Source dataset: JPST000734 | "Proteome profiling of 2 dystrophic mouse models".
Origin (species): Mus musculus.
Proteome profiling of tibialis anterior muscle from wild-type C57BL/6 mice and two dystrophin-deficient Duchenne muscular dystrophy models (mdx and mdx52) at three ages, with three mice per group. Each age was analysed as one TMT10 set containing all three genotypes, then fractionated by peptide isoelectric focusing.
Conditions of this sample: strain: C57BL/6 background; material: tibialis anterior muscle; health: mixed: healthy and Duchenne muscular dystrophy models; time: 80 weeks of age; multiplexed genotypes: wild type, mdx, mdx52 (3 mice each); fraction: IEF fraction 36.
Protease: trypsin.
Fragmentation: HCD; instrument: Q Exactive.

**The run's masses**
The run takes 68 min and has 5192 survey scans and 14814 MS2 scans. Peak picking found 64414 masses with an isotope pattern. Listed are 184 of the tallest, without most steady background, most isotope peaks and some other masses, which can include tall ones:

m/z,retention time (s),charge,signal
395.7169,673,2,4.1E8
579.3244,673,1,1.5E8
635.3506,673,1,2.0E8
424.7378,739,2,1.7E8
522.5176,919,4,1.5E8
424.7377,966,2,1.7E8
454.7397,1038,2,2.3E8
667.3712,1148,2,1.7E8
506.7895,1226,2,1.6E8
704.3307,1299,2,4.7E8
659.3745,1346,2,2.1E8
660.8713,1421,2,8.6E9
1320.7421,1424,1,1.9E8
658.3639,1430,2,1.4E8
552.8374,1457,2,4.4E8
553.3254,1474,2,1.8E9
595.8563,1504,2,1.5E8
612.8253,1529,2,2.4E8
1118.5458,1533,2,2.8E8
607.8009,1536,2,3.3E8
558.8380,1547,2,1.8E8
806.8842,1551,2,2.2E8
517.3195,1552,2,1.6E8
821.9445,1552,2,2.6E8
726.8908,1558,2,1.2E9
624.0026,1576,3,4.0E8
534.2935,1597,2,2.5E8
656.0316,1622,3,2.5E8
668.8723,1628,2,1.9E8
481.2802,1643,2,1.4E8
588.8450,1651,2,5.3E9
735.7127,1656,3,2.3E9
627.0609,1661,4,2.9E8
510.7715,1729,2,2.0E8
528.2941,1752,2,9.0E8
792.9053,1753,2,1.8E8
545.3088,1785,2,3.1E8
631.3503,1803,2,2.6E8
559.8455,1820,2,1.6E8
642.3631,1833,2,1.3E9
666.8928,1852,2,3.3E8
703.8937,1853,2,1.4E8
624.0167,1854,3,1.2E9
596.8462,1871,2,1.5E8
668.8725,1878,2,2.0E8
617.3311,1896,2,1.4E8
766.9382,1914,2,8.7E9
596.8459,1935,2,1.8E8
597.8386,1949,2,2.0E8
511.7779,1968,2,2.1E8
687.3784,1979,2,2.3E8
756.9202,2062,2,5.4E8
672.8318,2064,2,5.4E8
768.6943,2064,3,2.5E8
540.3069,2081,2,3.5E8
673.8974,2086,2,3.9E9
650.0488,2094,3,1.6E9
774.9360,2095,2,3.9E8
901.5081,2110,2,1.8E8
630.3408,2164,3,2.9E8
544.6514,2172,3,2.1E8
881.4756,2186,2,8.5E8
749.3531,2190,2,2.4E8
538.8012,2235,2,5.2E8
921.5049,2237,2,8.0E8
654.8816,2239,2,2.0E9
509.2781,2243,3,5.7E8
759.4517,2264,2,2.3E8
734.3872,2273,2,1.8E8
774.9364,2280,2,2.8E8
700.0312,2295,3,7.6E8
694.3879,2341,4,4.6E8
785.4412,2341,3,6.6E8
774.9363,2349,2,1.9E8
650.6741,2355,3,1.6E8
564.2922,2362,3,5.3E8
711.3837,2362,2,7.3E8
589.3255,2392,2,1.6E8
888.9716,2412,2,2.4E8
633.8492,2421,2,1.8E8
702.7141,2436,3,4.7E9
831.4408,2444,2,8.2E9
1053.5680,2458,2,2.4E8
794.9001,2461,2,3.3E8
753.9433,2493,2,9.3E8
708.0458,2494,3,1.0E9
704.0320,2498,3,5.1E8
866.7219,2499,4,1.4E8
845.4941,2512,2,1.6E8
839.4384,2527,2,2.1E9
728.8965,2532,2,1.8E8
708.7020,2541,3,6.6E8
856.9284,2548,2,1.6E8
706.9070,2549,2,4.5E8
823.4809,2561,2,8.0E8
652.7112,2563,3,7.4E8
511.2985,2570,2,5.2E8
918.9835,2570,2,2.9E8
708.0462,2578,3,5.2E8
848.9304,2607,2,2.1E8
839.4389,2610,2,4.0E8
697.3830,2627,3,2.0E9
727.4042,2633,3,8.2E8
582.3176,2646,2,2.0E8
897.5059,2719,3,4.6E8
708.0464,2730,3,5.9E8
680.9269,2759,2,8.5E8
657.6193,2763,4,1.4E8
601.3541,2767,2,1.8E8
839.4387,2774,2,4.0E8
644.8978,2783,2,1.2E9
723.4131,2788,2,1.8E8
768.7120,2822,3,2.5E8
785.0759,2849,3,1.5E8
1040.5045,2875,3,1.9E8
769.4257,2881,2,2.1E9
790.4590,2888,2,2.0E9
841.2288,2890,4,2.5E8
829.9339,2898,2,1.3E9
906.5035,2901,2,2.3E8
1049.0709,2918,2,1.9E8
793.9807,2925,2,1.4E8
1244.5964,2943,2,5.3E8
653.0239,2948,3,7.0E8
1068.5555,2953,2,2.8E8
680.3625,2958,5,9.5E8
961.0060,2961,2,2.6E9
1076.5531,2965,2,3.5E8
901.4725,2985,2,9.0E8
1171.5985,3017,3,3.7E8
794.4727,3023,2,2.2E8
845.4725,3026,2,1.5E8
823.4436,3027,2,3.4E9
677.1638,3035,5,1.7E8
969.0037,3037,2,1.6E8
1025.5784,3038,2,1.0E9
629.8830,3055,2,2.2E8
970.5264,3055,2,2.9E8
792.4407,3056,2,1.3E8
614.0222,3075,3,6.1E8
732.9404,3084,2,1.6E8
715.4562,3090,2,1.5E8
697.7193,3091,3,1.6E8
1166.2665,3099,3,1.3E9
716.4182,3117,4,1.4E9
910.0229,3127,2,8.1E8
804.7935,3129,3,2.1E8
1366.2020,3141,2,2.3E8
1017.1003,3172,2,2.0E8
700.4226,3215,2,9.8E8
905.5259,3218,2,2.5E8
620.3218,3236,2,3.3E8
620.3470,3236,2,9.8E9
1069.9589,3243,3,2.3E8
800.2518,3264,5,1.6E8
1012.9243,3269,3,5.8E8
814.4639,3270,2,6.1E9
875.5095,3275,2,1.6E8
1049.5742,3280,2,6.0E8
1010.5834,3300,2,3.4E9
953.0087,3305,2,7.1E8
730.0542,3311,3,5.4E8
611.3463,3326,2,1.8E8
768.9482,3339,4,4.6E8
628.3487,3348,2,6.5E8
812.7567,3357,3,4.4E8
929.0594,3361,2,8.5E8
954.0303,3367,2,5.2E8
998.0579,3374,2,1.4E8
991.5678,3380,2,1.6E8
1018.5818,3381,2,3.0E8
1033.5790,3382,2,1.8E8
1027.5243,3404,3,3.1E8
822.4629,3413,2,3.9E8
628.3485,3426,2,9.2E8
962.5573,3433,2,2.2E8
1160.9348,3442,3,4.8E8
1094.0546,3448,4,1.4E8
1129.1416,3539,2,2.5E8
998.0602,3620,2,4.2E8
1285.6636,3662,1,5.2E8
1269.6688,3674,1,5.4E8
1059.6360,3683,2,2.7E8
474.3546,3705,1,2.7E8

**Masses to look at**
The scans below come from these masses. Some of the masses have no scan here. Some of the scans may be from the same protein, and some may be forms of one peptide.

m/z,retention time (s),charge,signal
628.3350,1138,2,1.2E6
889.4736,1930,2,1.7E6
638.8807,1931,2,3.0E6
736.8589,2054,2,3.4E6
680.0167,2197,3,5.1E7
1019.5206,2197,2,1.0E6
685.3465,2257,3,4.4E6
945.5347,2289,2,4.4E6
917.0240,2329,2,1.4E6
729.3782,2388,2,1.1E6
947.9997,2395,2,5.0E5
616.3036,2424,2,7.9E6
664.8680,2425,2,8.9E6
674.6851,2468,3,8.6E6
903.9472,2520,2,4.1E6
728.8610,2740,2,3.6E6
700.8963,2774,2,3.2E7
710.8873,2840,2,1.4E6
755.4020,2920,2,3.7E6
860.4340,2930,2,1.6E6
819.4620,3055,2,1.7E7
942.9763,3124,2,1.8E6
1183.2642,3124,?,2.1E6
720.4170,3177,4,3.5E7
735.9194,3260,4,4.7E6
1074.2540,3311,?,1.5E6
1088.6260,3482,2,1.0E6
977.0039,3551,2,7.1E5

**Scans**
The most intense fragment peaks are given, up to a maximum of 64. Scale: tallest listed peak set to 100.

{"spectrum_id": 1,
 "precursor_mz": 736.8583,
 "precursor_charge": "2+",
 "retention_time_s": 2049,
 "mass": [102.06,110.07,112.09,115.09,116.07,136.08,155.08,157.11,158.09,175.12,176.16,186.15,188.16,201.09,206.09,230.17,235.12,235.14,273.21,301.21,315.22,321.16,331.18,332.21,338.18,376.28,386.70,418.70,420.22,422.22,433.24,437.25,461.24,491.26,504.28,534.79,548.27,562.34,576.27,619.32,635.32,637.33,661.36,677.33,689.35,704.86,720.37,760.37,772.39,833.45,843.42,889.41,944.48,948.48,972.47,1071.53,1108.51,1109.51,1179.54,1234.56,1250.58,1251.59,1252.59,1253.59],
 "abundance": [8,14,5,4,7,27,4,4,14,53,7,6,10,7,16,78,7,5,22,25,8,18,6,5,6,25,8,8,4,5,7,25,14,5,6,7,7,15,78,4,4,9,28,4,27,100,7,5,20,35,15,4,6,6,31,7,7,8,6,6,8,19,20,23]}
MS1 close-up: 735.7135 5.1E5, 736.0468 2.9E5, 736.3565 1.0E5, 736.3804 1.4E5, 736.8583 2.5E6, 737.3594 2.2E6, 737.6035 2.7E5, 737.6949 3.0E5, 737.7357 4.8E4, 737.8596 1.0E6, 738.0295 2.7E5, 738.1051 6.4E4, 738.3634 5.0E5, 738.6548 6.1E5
What it could be:
  (+229.16)-AC(+57.02)DIM(+15.99)AEVYR (0.99)
From: 5'-AMP-activated protein kinase catalytic subunit alpha-2 (Prkaa2, Q8BRK8)
Fragment matches:
y1	175.12
y2	338.18
y3	437.25
y5	637.33
b1	301.21
b2	461.24
b3	576.27
b4	689.35
y1-H2O	157.11
y1-NH3	158.09
y2-NH3	321.16
y3-NH3	420.22
y5-H2O	619.32
y6-CH4SO	720.37
y7-CH4SO	833.45
y8-CH4SO	948.48
y9-CH4SO	1108.51
b5-CH4SO	772.39
b6-CH4SO	843.42
b6-H2O	889.41
b7-CH4SO	972.47
b8-CH4SO	1071.53
a1	273.21
a2	433.24
a3	548.27
a4	661.36
precursor-CH4SO^2+	704.86
E immonium	102.06
R-NH3 immonium	112.09
Y immonium	136.08
cleaved tag	230.17
y9-CH4SO isotope	1109.51

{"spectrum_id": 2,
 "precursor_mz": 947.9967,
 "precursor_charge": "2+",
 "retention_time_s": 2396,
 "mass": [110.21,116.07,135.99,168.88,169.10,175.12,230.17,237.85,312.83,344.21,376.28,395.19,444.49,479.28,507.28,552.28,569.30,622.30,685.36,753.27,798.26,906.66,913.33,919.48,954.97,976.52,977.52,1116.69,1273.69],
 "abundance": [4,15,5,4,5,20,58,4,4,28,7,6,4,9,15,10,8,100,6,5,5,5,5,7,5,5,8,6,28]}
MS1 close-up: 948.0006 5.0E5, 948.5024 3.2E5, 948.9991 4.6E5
What it could be:
  (+229.16)-NYDPLSPAPAAPPAER (0.90)
From: Protein mono-ADP-ribosyltransferase PARP4 (Parp4, E9PYK3)
Fragment matches:
y1	175.12
y5	569.30
y10	976.52
y13	1273.69
b1	344.21
b2	507.28
b3	622.30
b6	919.48
y5-NH3	552.28
a2	479.28
int. PA	169.10
int. PPAE	395.19
cleaved tag	230.17

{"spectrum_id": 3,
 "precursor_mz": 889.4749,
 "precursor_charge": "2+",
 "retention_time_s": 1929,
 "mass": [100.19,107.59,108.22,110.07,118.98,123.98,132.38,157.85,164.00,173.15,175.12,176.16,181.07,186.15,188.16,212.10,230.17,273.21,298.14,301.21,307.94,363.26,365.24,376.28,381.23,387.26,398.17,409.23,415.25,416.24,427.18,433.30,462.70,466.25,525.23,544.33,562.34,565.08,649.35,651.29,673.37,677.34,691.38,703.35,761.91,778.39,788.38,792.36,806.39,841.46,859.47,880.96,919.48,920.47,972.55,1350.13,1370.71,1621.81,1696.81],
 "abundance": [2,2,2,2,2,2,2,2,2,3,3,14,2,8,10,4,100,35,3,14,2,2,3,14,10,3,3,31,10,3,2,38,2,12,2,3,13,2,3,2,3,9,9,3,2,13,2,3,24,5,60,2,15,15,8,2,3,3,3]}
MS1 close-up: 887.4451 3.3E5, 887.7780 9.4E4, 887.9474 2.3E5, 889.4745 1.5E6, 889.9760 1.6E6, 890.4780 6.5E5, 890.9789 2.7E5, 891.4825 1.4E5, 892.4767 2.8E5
What it could be: unidentified

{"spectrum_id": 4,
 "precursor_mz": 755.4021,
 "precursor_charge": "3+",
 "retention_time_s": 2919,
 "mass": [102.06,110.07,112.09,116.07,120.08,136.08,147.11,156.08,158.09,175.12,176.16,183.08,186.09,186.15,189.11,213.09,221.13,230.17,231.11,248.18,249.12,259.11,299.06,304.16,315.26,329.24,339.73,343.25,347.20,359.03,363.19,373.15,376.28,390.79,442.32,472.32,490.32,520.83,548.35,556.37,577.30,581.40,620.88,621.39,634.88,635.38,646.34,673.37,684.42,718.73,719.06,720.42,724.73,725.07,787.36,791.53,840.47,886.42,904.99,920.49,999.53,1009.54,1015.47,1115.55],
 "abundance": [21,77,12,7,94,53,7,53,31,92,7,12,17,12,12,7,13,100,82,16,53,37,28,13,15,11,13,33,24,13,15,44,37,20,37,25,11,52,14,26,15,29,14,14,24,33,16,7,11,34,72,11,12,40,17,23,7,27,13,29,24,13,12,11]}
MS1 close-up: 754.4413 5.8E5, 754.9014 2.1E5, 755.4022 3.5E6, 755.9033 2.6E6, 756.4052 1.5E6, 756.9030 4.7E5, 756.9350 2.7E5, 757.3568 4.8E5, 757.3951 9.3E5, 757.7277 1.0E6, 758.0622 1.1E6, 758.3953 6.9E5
What it could be: not identified

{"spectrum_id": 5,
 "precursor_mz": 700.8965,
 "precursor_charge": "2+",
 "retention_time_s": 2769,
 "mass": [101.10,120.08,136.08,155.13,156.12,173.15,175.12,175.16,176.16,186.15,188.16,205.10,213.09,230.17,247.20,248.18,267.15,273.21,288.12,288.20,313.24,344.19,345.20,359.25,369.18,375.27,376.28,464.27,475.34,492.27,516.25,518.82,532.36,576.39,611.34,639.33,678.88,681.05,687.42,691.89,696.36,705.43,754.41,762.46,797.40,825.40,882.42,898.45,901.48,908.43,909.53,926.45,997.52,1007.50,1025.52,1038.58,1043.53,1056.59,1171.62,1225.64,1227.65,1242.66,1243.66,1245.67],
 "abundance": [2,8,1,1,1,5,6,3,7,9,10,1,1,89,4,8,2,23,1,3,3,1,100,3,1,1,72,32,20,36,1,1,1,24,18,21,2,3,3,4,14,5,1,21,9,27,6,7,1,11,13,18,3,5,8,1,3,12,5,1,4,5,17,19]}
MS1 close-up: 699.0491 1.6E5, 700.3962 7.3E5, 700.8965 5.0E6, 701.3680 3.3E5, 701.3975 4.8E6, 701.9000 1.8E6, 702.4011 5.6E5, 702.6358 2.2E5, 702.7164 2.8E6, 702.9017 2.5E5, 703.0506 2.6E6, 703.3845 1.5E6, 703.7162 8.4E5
What it could be:
  (+229.16)-DFFGETVK(+229.16) (0.99)
From: Glutathione S-transferase kappa 1 (Gstk1, Q9DCM2)
Fragment matches:
y1	376.28
y2	475.34
y3	576.39
y4	705.43
y5	762.46
y6	909.53
y7	1056.59
b1	345.20
b2	492.27
b3	639.33
b4	696.36
b5	825.40
b6	926.45
b7	1025.52
y1-NH3	359.25
y4-H2O	687.42
y7-H2O	1038.58
b6-H2O	908.43
b7-H2O	1007.50
a2	464.27
a3	611.34
a5	797.40
a6	898.45
a7	997.52
precursor-H2O^2+	691.89
int. FG	205.10
int. GET	288.12
F immonium	120.08
cleaved tag	230.17

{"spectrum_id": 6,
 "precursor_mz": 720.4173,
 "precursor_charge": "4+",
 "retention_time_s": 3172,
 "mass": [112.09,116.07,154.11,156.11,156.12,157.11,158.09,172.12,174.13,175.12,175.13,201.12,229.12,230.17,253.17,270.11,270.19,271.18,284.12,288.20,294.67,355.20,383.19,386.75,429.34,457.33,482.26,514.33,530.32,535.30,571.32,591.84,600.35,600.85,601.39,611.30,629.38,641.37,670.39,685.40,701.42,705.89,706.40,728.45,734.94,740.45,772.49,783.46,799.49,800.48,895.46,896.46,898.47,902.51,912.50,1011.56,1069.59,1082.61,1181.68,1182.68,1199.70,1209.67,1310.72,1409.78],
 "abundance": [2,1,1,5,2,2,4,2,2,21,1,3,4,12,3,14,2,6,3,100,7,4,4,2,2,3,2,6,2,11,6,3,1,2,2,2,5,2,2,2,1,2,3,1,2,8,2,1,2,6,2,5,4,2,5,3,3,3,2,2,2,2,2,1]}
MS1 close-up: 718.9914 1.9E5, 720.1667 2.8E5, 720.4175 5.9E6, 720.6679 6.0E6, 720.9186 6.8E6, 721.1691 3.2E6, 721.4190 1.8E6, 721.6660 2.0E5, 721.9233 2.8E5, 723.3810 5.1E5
What it could be: unknown

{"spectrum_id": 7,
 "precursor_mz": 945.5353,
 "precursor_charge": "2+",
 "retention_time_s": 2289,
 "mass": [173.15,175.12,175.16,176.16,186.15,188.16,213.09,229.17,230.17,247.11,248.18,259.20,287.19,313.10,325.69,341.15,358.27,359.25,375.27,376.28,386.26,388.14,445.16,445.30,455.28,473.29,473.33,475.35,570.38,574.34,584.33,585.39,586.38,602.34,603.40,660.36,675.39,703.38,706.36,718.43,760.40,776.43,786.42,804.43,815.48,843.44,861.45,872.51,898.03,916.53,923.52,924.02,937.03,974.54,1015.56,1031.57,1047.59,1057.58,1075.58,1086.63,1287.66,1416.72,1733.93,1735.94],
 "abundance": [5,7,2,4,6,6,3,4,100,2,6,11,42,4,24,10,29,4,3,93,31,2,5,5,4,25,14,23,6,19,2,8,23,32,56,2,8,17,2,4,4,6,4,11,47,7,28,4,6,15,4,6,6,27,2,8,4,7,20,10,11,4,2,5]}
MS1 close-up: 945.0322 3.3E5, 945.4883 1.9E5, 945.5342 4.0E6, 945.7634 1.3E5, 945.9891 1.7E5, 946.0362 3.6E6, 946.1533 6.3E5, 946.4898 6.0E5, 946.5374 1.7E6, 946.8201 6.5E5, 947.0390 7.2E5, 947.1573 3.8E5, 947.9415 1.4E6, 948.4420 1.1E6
What it could be:
  (+229.16)-GVSETTGLTPDQVK(+229.16) (0.99)
From: Sarcoplasmic/endoplasmic reticulum calcium ATPase 1 (Atp2a1, Q8R429)
Fragment matches:
y1	376.28
y2	475.35
y3	603.40
y4	718.43
y5	815.48
y6	916.53
y8	1086.63
b1	287.19
b2	386.26
b3	473.29
b4	602.34
b5	703.38
b6	804.43
b7	861.45
b8	974.54
b9	1075.58
b11	1287.66
y1-NH3	359.25
y3-H2O	585.39
y3-NH3	586.38
b3-H2O	455.28
b4-H2O	584.33
b6-H2O	786.42
b7-H2O	843.44
b9-H2O	1057.58
a1	259.20
a2	358.27
a3	445.30
a4	574.34
a5	675.39
a6	776.43
a9	1047.59
int. PD	213.09
int. PDQ	341.15
cleaved tag	230.17

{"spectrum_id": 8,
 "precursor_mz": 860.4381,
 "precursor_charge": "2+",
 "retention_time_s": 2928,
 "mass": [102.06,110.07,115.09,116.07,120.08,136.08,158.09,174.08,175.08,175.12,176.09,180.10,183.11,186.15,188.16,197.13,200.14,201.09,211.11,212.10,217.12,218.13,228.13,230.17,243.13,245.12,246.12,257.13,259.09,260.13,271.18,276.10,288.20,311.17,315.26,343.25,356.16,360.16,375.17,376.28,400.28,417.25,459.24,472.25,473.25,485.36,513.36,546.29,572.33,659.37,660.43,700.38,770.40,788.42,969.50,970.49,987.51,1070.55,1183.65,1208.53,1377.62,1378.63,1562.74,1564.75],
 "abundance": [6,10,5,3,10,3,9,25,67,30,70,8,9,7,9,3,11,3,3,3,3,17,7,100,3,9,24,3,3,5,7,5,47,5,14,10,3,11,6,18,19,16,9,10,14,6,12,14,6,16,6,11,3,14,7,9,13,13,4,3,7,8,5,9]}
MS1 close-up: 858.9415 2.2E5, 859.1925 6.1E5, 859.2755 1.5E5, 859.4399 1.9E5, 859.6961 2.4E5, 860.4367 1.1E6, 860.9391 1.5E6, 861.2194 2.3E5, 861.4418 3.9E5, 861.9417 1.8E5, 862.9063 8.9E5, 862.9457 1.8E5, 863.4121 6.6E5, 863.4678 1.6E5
What it could be:
  (+229.16)-IGIFSENEEVTD(-18.01)R (0.80)
  (+229.16)-IGIFSENEEVT(-18.01)DR (0.10)
From: Sarcoplasmic/endoplasmic reticulum calcium ATPase 1 (Atp2a1, Q8R429)
Fragment matches (best match):
y1	175.12
y4	472.25
y12	1377.62
b1	343.25
b2	400.28
b3	513.36
b4	660.43
y1-NH3	158.09
y3-NH3	356.16
a1	315.26
a3	485.36
E immonium	102.06
F immonium	120.08
cleaved tag	230.17
y12 isotope	1378.63

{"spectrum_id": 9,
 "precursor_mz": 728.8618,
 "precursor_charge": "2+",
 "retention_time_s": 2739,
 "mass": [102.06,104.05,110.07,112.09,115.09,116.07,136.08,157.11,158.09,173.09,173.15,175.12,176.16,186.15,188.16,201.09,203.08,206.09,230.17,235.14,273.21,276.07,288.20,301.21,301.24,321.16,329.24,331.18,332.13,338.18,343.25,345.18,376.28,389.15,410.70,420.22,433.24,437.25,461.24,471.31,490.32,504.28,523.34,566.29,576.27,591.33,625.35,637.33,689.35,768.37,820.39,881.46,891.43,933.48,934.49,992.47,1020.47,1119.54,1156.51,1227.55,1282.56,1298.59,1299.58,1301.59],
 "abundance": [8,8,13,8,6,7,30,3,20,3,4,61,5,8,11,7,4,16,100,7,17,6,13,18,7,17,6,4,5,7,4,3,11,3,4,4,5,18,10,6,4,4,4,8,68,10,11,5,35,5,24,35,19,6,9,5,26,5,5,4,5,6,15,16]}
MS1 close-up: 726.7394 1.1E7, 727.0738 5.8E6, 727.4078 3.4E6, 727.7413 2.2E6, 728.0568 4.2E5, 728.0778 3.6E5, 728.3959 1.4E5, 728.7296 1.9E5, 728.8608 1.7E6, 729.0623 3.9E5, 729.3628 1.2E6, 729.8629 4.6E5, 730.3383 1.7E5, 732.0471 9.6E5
Compared with scan 1, this peptide measures about 15.99 Da lighter. Shared peaks include scan 1's b1, b2, b3, b4, y1, y2, y3 and y5.
What it could be:
  (+229.16)-AC(+57.02)DIMAEVYR (0.99)
From: 5'-AMP-activated protein kinase catalytic subunit alpha-2 (Prkaa2, Q8BRK8)
Fragment matches:
y1	175.12
y2	338.18
y3	437.25
y4	566.29
y5	637.33
y6	768.37
y7	881.46
y9	1156.51
b1	301.21
b2	461.24
b3	576.27
b4	689.35
b5	820.39
b6	891.43
b7	1020.47
b8	1119.54
y1-H2O	157.11
y1-NH3	158.09
y2-NH3	321.16
y3-NH3	420.22
a1	273.21
a2	433.24
a7	992.47
int. AE-CO	173.09
int. AE	201.09
int. MA	203.08
int. C(+57.02)D	276.07
int. MAE	332.13
int. C(+57.02)DI	389.15
E immonium	102.06
M immonium	104.05
R-NH3 immonium	112.09
Y immonium	136.08
cleaved tag	230.17

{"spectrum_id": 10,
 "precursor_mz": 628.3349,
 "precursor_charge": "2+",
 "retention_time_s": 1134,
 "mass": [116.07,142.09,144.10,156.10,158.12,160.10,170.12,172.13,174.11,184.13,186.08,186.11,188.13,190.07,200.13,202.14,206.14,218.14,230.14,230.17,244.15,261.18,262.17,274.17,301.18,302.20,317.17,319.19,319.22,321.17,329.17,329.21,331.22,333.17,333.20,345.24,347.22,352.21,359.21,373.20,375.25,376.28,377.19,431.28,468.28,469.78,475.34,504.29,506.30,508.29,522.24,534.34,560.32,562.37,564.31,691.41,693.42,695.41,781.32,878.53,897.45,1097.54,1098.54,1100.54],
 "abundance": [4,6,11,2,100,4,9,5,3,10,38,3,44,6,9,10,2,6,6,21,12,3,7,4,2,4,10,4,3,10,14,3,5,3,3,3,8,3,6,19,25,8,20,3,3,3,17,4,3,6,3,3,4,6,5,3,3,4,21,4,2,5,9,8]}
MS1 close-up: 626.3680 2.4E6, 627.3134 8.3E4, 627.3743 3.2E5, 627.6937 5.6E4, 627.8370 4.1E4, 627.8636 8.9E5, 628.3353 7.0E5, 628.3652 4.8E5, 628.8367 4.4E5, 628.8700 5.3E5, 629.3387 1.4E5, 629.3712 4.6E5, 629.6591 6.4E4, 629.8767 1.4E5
What it could be:
  (+229.16)-EM(+31.99)SGDVK(+229.16) (0.35)
From: Annexin A6 (Anxa6, P14824), if the peptide is right
Fragment matches:
y1	376.28
y2	475.34
y6	897.45
b1	359.21
b2	522.24
b5	781.32
a1	331.22
cleaved tag	230.17

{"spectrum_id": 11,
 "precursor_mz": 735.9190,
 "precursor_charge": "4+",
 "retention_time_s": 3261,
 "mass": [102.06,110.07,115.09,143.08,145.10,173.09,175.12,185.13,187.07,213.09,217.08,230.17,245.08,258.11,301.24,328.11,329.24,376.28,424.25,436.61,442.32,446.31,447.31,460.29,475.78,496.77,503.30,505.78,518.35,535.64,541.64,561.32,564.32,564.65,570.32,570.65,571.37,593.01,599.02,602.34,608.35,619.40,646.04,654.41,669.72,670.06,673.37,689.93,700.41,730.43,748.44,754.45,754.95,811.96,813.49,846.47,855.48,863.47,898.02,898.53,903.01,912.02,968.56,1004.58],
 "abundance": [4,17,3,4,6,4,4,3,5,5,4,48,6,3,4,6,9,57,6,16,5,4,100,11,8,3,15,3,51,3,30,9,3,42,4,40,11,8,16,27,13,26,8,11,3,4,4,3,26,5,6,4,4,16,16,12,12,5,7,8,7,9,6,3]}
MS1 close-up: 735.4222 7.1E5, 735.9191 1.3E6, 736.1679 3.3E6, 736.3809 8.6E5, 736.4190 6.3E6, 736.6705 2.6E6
What it could be:
  (+229.16)-VLEELHK(+229.16)AEDSLLAADETAAK(+229.16) (0.99)
From: Tropomyosin 1, alpha (Tpm1, F8WID5)
Fragment matches:
y1	376.28
y2	447.31
y3	518.35
y4	619.40
y5	748.44
y6	863.47
b1	329.24
b2	442.32
b3	571.37
b4	700.41
b5	813.49
b6^2+	475.78
b7^2+	654.41
b7^3+	436.61
b8^2+	689.93
b8^3+	460.29
b9^2+	754.45
b9^3+	503.30
b10^2+	811.96
b10^3+	541.64
b11^2+	855.48
b11^3+	570.65
b12^2+	912.02
b12^3+	608.35
b13^2+	968.56
b13^3+	646.04
b14^3+	669.72
y5-H2O	730.43
b11-H2O^2+	846.47
b12-H2O^2+	903.01
a1	301.24
int. AA-CO	115.09
int. AA	143.08
int. TA-CO	145.10
int. TA	173.09
int. LA	185.13
int. AD	187.07
int. ED-CO	217.08
int. ED	245.08
int. AAD	258.11
int. K(+229.16)AED	673.37
E immonium	102.06
H immonium	110.07
cleaved tag	230.17
b14^3+ isotope	670.06
b9^2+ isotope	754.95

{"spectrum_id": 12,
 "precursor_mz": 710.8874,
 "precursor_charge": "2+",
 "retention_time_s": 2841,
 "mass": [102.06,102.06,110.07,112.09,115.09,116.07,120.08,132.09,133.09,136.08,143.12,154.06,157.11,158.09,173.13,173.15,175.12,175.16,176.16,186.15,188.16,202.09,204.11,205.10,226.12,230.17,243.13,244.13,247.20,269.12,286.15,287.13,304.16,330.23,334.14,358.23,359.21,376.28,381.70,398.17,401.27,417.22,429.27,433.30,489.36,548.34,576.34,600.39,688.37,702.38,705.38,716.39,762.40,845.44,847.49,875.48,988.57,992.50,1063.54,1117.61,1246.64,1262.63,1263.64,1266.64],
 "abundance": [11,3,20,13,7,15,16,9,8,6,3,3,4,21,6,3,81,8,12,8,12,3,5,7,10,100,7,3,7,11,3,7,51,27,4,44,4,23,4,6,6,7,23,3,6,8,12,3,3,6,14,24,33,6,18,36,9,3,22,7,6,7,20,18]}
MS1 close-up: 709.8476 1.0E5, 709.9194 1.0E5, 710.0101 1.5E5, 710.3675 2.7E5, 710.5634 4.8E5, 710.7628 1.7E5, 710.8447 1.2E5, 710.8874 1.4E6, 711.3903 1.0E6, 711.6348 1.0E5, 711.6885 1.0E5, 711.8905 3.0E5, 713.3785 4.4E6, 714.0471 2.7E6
What it could be:
  (+229.16)-QAFEGLLEER (0.99)
From: Mitoguardin 2 (Miga2, Q8BK03)
Fragment matches:
y1	175.12
y2	304.16
y6	716.39
y7	845.44
y8	992.50
y9	1063.54
b1	358.23
b2	429.27
b3	576.34
b4	705.38
b5	762.40
b6	875.48
b7	988.57
b8	1117.61
y1-H2O	157.11
y1-NH3	158.09
y2-H2O	286.15
y2-NH3	287.13
a1	330.23
a2	401.27
a3	548.34
a6	847.49
precursor-NH3^2+	702.38
int. LE	243.13
int. FEG	334.14
E immonium	102.06
R-NH3 immonium	112.09
F immonium	120.08
cleaved tag	230.17

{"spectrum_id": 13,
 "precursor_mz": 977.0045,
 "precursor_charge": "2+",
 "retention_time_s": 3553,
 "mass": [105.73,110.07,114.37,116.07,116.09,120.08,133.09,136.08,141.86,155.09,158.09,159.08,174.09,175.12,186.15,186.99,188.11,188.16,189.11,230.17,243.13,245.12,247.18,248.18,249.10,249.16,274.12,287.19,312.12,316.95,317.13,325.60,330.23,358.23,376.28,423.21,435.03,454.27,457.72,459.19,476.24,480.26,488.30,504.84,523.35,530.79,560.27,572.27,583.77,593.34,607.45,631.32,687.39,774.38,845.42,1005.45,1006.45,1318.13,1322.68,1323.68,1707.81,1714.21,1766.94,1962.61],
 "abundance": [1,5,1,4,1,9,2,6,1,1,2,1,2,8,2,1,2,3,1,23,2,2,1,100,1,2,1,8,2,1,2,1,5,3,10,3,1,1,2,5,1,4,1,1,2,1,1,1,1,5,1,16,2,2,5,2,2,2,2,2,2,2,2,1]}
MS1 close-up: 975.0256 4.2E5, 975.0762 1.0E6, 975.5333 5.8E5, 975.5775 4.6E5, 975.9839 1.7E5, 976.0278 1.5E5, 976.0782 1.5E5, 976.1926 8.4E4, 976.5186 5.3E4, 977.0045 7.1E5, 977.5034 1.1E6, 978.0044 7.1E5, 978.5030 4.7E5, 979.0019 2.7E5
What it could be:
  (+229.16)-GAGTDE(+14.02)AC(+57.02)LIEIFASR (0.90)
From: Annexin A11 (Anxa11, P97384)
Fragment matches:
y1	175.12
y4	480.26
y5	593.34
y11	1322.68
b1	287.19
b2	358.23
b5	631.32
b6	774.38
b7	845.42
b8	1005.45
y1-NH3	158.09
y2-NH3	245.12
a2	330.23
F immonium	120.08
cleaved tag	230.17
b8 isotope	1006.45
y11 isotope	1323.68

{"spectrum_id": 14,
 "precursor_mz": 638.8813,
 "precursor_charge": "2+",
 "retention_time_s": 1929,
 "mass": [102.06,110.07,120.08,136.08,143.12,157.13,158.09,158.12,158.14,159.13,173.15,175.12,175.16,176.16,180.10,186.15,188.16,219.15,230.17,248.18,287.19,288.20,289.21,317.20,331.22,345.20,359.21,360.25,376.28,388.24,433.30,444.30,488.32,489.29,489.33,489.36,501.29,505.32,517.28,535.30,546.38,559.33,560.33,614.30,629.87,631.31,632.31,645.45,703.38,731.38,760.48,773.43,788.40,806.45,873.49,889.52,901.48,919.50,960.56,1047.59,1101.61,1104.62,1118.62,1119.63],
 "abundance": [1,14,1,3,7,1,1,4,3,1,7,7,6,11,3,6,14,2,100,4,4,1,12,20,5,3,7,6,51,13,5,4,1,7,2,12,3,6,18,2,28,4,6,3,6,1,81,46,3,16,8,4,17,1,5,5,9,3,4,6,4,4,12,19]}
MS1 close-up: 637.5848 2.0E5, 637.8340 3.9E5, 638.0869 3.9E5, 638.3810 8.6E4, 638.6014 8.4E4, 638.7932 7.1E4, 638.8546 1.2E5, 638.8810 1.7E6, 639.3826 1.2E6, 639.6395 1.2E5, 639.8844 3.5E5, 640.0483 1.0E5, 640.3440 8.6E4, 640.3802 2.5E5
What it could be:
  (+229.16)-SAEDVGLK(+229.16) (0.99)
From: Replication protein A 70 kDa DNA-binding subunit (Rpa1, Q8VEE4)
Fragment matches:
y1	376.28
y2	489.36
y3	546.38
y4	645.45
y5	760.48
y6	889.52
y7	960.56
b1	317.20
b2	388.24
b3	517.28
b4	632.31
b5	731.38
b6	788.40
b7	901.48
b4-H2O	614.30
a1	289.21
a2	360.25
a3	489.29
a5	703.38
a7	873.49
precursor-H2O^2+	629.87
E immonium	102.06
cleaved tag	230.17

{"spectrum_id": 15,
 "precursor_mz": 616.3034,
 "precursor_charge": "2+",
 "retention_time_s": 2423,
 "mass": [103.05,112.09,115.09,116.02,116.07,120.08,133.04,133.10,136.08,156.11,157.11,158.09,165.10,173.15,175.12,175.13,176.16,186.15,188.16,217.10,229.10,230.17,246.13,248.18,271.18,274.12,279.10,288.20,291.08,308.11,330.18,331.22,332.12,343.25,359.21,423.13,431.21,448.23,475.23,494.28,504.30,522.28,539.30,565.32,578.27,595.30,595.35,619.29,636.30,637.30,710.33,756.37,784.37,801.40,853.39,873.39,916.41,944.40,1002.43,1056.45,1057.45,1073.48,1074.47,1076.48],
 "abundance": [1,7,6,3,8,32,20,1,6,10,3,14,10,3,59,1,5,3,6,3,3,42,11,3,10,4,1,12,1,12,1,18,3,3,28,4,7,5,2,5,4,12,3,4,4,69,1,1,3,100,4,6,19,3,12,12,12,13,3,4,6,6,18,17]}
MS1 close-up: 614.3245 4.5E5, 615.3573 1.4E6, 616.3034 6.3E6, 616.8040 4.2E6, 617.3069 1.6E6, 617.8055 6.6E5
What it could be:
  (+229.16)-EYDFC(+57.02)IR (0.99)
From: Myomesin-3 (Myom3, A2ABU4)
Fragment matches:
y1	175.12
y2	288.20
y3	448.23
y4	595.30
y5	710.33
y6	873.39
b1	359.21
b2	522.28
b3	637.30
b4	784.37
b5	944.40
y1-H2O	157.11
y1-NH3	158.09
y2-NH3	271.18
y3-NH3	431.21
y4-NH3	578.27
b3-H2O	619.29
a1	331.22
a2	494.28
a4	756.37
a5	916.41
int. C(+57.02)I-CO	246.13
int. C(+57.02)I	274.12
int. YD	279.10
int. FC(+57.02)	308.11
int. DFC(+57.02)	423.13
R-NH3 immonium	112.09
F immonium	120.08
C(cam) immonium	133.04
Y immonium	136.08
cleaved tag	230.17

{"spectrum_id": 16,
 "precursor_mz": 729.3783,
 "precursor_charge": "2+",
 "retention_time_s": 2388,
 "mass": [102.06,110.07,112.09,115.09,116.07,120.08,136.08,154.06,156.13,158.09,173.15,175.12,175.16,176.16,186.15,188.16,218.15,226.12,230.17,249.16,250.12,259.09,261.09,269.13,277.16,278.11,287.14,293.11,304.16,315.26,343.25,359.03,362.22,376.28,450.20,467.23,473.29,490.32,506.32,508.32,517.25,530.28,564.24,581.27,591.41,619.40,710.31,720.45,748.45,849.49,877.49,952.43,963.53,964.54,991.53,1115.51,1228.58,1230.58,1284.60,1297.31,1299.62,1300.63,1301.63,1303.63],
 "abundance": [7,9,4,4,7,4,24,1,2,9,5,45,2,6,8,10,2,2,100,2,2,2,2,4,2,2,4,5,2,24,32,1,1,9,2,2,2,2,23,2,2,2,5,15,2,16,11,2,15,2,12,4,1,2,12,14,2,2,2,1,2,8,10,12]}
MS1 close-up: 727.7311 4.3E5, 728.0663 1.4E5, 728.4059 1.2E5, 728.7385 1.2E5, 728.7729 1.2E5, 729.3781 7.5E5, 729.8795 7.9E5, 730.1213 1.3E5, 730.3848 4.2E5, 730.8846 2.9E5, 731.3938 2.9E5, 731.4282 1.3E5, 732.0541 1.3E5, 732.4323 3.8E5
What it could be:
  (+229.16)-IYLEENYER (0.99)
From: Integral membrane protein 2C (Itm2c, Q91VK4)
Fragment matches:
y1	175.12
y2	304.16
y3	467.23
y4	581.27
y5	710.31
y7	952.43
y8	1115.51
b1	343.25
b2	506.32
b3	619.40
b4	748.45
b5	877.49
b6	991.53
y1-NH3	158.09
y2-NH3	287.14
y3-NH3	450.20
y4-NH3	564.24
a1	315.26
a3	591.41
a4	720.45
a5	849.49
int. YL-CO	249.16
int. NY-CO	250.12
int. EE	259.09
int. YL	277.16
int. NY	278.11
int. YE	293.11
E immonium	102.06
R-NH3 immonium	112.09
Y immonium	136.08
cleaved tag	230.17

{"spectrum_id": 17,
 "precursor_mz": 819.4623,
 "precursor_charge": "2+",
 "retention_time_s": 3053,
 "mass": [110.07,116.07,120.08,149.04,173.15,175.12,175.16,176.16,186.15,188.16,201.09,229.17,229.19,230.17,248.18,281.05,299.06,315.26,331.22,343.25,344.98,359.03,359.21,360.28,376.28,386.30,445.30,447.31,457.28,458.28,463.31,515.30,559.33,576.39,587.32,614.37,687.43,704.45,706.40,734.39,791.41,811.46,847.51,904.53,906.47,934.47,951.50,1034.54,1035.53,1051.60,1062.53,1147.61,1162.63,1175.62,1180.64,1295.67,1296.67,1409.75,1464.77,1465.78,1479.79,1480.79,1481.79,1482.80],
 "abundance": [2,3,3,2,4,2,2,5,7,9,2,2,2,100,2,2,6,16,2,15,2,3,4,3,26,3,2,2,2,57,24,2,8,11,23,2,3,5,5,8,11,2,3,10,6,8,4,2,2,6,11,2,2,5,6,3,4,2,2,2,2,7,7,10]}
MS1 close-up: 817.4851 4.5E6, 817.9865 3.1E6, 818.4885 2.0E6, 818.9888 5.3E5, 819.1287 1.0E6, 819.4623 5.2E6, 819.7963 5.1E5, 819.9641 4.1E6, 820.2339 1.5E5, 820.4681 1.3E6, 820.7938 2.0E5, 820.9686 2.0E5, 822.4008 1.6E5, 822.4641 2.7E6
What it could be:
  (+229.16)-LDEFGE(+14.02)QLSK(+229.16) (0.90)
From: Sarcoplasmic/endoplasmic reticulum calcium ATPase 1 (Atp2a1, Q8R429) (or a close relative)
Fragment matches:
y1	376.28
y2	463.31
y3	576.39
y4	704.45
y5	847.51
y6	904.53
y7	1051.60
y8	1180.64
y9	1295.67
b1	343.25
b2	458.28
b3	587.32
b4	734.39
b5	791.41
b6	934.47
b7	1062.53
b8	1175.62
y2-H2O	445.30
y4-NH3	687.43
y8-H2O	1162.63
a1	315.26
a3	559.33
a4	706.40
a6	906.47
a7	1034.54
a8	1147.61
int. GE(+14.02)	201.09
F immonium	120.08
cleaved tag	230.17
y9 isotope	1296.67

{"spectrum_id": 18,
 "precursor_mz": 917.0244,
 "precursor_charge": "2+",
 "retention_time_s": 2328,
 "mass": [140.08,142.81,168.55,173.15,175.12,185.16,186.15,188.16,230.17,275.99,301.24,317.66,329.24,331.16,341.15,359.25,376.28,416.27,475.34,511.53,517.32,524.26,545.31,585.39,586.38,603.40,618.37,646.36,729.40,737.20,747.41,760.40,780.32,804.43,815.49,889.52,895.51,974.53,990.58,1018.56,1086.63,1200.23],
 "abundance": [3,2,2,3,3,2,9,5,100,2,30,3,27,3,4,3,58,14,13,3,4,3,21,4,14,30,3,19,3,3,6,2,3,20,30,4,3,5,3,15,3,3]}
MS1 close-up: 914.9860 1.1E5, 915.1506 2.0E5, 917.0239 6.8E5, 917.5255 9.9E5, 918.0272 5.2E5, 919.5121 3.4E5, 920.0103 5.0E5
Compared with scan 7, this peptide measures about 57.02 Da lighter. Shared peaks include that scan's y1, y2, y3, y5 and y8. Moved by the same mass: scan 7's b2 to 329.24 (b1 here), b3 to 416.27 (b2 here), b4 to 545.31 (b3 here), b5 to 646.36 (b4 here), b6 to 747.41 (b5 here).
What it could be:
  (+229.16)-VSETTGLTPDQVK(+229.16) (0.99)
From: Sarcoplasmic/endoplasmic reticulum calcium ATPase 1 (Atp2a1, Q8R429)
Fragment matches:
y1	376.28
y2	475.34
y3	603.40
y5	815.49
y8	1086.63
b1	329.24
b2	416.27
b3	545.31
b4	646.36
b5	747.41
b6	804.43
b8	1018.56
y1-NH3	359.25
y3-H2O	585.39
y3-NH3	586.38
b5-H2O	729.40
a1	301.24
a3	517.32
a4	618.37
int. PDQ	341.15
cleaved tag	230.17

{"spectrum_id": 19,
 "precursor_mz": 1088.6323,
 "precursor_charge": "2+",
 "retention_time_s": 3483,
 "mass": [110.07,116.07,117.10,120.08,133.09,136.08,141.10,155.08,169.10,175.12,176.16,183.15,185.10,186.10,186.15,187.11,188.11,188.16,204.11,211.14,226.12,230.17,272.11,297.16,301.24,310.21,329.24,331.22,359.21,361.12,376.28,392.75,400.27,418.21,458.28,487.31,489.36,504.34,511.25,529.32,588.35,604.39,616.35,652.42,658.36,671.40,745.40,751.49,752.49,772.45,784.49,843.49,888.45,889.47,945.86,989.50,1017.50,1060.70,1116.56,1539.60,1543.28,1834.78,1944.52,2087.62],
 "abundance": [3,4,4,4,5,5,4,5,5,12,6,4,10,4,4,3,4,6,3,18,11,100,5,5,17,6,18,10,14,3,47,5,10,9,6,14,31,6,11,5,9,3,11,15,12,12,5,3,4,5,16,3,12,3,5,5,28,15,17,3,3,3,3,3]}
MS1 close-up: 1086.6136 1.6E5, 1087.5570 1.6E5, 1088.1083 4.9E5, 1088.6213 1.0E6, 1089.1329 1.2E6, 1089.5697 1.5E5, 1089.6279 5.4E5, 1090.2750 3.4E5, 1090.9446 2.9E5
What it could be:
  (+229.16)-VASEEE(+14.02)EVPLVVYLK(+229.16) (0.85)
From: Synaptopodin (Synpo, Q8CC35)
Fragment matches:
y1	376.28
y2	489.36
y3	652.42
y4	751.49
y7	1060.70
b1	329.24
b2	400.27
b3	487.31
b4	616.35
b5	745.40
b6	888.45
b7	1017.50
b8	1116.56
y11-NH3^2+	772.45
a1	301.24
a4	588.35
a7	989.50
int. VPL	310.21
Y immonium	136.08
cleaved tag	230.17

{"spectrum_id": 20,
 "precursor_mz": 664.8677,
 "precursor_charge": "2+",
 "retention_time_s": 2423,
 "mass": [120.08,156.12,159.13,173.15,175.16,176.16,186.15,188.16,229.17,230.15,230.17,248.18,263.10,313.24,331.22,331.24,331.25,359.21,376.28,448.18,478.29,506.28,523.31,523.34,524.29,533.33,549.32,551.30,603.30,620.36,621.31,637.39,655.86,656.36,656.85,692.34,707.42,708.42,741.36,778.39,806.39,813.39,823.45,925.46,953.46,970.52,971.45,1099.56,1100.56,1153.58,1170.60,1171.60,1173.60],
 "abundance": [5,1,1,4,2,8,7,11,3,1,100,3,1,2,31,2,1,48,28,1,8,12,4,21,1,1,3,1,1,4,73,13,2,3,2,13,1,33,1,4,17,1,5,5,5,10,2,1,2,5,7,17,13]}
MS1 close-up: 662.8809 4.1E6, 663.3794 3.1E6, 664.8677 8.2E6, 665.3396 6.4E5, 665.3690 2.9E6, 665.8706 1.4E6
What it could be:
  (+229.16)-EFDANFK(+229.16) (0.99)
From: Large ribosomal subunit protein mL45 (Mrpl45, Q9D0Q7)
Fragment matches:
y1	376.28
y2	523.34
y3	637.39
y4	708.42
y5	823.45
y6	970.52
b1	359.21
b2	506.28
b3	621.31
b4	692.34
b5	806.39
b6	953.46
y3-NH3	620.36
b3-H2O	603.30
a1	331.22
a2	478.29
a5	778.39
a6	925.46
precursor-H2O^2+	655.86
precursor-NH3^2+	656.36
int. FD	263.10
int. FDAN	448.18
F immonium	120.08
cleaved tag	230.17

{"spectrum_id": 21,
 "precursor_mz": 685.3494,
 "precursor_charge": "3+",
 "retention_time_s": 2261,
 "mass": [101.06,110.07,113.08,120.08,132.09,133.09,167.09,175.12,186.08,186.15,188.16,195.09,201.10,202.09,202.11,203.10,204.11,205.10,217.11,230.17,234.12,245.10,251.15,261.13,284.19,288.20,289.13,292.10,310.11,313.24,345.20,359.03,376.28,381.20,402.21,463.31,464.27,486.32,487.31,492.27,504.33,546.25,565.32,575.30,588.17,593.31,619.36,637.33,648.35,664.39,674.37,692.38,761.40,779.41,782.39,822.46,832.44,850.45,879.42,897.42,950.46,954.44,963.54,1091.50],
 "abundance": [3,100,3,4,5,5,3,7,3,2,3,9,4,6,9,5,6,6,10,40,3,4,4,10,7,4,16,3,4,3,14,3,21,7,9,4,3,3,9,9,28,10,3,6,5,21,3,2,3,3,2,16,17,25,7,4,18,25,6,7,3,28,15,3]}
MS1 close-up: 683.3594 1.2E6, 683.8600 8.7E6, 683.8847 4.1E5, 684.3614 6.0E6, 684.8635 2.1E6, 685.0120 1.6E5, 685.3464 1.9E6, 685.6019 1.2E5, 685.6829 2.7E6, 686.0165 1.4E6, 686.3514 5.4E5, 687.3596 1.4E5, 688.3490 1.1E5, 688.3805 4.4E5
What it could be:
  (+229.16)-DFTVSALHGDM(+31.99)DQK(+229.16) (0.90)
From: Eukaryotic initiation factor 4A-II (Eif4a2, P10630)
Fragment matches:
y1	376.28
y2	504.33
y3	619.36
y4	782.39
y5	897.42
y6	954.44
y7	1091.50
y7^2+	546.25
b1	345.20
b2	492.27
b3	593.31
b4	692.38
b5	779.41
b6	850.45
b7	963.54
y2-H2O	486.32
y2-NH3	487.31
b3-H2O	575.30
b4-H2O	674.37
b5-H2O	761.40
b6-H2O	832.44
a2	464.27
a3	565.32
a4	664.39
a6	822.46
int. HG-CO	167.09
int. HG	195.09
int. LH	251.15
int. HGD	310.11
H immonium	110.07
F immonium	120.08
cleaved tag	230.17

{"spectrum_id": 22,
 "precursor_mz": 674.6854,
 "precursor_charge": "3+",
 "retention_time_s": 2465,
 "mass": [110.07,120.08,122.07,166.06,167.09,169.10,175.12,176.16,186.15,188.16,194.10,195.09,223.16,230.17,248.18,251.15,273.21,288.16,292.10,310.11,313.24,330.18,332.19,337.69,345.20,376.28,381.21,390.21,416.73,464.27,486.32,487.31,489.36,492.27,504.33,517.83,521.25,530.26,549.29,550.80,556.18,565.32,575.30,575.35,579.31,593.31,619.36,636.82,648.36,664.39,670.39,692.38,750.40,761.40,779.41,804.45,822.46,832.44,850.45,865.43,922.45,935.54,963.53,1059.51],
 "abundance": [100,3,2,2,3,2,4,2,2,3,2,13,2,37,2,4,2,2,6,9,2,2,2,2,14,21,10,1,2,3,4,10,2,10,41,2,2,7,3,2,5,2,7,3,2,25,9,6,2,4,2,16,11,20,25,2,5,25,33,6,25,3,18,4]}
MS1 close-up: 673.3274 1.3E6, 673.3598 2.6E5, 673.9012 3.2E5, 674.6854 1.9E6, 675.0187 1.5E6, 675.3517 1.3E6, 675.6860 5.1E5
Against scan 21, the neutral mass is about 31.99 Da lighter. Shared peaks include that scan's b3, b4, b5, b6, b7, y1, y2 and y3. Shifted by that mass, divided by the ion's charge: scan 21's y4 to 750.40, y5 to 865.43, y6 to 922.45, y7 to 1059.51, y7^2+ to 530.26.
What it could be:
  (+229.16)-DFTVSALHGDMDQK(+229.16) (0.99)
From: Eukaryotic initiation factor 4A-II (Eif4a2, P10630)
Fragment matches:
y1	376.28
y2	504.33
y3	619.36
y4	750.40
y5	865.43
y6	922.45
y7	1059.51
y7^2+	530.26
b1	345.20
b2	492.27
b3	593.31
b4	692.38
b5	779.41
b6	850.45
b7	963.53
b8^2+	550.80
b9^2+	579.31
b10^2+	636.82
y2-H2O	486.32
y2-NH3	487.31
y7-H2O^2+	521.25
b3-H2O	575.30
b5-H2O	761.40
b6-H2O	832.44
a2	464.27
a3	565.32
a4	664.39
a6	822.46
a7	935.54
int. HG-CO	167.09
int. HG	195.09
int. LH-CO	223.16
int. LH	251.15
int. TVS	288.16
int. HGD	310.11
H immonium	110.07
F immonium	120.08
cleaved tag	230.17

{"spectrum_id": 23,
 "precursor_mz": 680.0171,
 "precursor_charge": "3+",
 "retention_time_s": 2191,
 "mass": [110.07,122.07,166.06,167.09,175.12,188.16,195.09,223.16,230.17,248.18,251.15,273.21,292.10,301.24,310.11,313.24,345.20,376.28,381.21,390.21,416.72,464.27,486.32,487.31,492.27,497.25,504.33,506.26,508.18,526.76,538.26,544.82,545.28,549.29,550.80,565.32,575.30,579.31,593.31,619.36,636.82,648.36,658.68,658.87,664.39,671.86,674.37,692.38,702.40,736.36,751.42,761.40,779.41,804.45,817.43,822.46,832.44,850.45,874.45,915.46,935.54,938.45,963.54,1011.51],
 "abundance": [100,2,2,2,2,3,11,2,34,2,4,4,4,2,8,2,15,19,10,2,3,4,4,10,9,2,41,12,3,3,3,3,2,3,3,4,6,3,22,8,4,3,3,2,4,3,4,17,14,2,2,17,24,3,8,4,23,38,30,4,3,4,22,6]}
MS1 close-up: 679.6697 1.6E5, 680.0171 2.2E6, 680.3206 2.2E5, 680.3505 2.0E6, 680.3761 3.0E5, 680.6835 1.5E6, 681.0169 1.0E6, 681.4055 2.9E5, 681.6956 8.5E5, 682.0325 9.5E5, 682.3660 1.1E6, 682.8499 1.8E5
Compared with scan 22, this peptide measures about 16.00 Da heavier. Recurring here: scan 22's b6, b7, b8^2+, b9^2+, b10^2+, y1, y2 and y3. Shifted by that mass, divided by the ion's charge: that scan's y6 to 938.45, y7^2+ to 538.26.
What it could be:
  (+229.16)-DFTVSALHGDM(+15.99)DQK(+229.16) (0.99)
From: Eukaryotic initiation factor 4A-II (Eif4a2, P10630)
Fragment matches:
y1	376.28
y2	504.33
y3	619.36
y6	938.45
y7^2+	538.26
b1	345.20
b2	492.27
b3	593.31
b4	692.38
b5	779.41
b6	850.45
b7	963.54
b8^2+	550.80
b9^2+	579.31
b10^2+	636.82
y2-H2O	486.32
y2-NH3	487.31
y4-CH4SO	702.40
y5-CH4SO	817.43
y6-CH4SO	874.45
y7-CH4SO	1011.51
y7-CH4SO^2+	506.26
b3-H2O	575.30
b4-H2O	674.37
b5-H2O	761.40
b6-H2O	832.44
a2	464.27
a3	565.32
a4	664.39
a5	751.42
a6	822.46
a7	935.54
precursor-CH4SO^3+	658.68
int. HG-CO	167.09
int. HG	195.09
int. LH-CO	223.16
int. LH	251.15
int. HGD	310.11
H immonium	110.07
cleaved tag	230.17

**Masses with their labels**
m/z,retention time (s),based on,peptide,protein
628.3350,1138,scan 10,(+229.16)-EM(+31.99)SGDVK(+229.16) (only a guess),"Anxa6, if the peptide is right"
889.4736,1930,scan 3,unlabelled,-
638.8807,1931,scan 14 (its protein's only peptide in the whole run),(+229.16)-SAEDVGLK(+229.16),Rpa1 (rests on one peptide)
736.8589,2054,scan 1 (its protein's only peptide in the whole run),(+229.16)-AC(+57.02)DIM(+15.99)AEVYR,Prkaa2 (rests on one peptide)
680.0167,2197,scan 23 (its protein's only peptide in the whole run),(+229.16)-DFTVSALHGDM(+15.99)DQK(+229.16),Eif4a2 (rests on one peptide)
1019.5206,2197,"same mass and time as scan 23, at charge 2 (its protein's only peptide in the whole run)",(+229.16)-DFTVSALHGDM(+15.99)DQK(+229.16),Eif4a2 (rests on one peptide)
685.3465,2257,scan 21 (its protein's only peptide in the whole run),(+229.16)-DFTVSALHGDM(+31.99)DQK(+229.16),Eif4a2 (rests on one peptide)
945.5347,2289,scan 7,(+229.16)-GVSETTGLTPDQVK(+229.16),Atp2a1
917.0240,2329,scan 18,(+229.16)-VSETTGLTPDQVK(+229.16),Atp2a1
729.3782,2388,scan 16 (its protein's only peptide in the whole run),(+229.16)-IYLEENYER,Itm2c (rests on one peptide)
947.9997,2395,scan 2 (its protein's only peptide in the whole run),(+229.16)-NYDPLSPAPAAPPAER,Parp4 (rests on one peptide)
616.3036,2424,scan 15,(+229.16)-EYDFC(+57.02)IR,Myom3
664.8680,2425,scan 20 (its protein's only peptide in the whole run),(+229.16)-EFDANFK(+229.16),Mrpl45 (rests on one peptide)
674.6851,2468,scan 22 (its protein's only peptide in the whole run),(+229.16)-DFTVSALHGDMDQK(+229.16),Eif4a2 (rests on one peptide)
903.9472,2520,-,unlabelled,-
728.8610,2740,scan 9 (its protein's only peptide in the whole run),(+229.16)-AC(+57.02)DIMAEVYR,Prkaa2 (rests on one peptide)
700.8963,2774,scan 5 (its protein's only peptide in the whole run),(+229.16)-DFFGETVK(+229.16),Gstk1 (rests on one peptide)
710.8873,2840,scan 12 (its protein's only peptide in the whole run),(+229.16)-QAFEGLLEER,Miga2 (rests on one peptide)
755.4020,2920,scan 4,unlabelled,-
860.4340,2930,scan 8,(+229.16)-IGIFSENEEVTD(-18.01)R (site uncertain),Atp2a1
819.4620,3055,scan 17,(+229.16)-LDEFGE(+14.02)QLSK(+229.16),Atp2a1 (or a close relative)
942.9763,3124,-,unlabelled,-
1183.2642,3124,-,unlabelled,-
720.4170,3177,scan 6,unlabelled,-
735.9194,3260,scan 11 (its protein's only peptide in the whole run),(+229.16)-VLEELHK(+229.16)AEDSLLAADETAAK(+229.16),Tpm1 (rests on one peptide)
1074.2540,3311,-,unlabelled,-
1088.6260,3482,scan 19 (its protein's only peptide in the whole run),(+229.16)-VASEEE(+14.02)EVPLVVYLK(+229.16),Synpo (rests on one peptide)
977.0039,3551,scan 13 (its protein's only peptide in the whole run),(+229.16)-GAGTDE(+14.02)AC(+57.02)LIEIFASR,Anxa11 (rests on one peptide)

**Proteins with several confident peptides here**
- Scans 7, 8, 17 and 18: 4 peptides of Sarcoplasmic/endoplasmic reticulum calcium ATPase 1 (Atp2a1, Q8R429). These scans cover residues 17-30, 253-262 and 639-651 of its 994 residues. 1 of the peptides could also come from a close relative.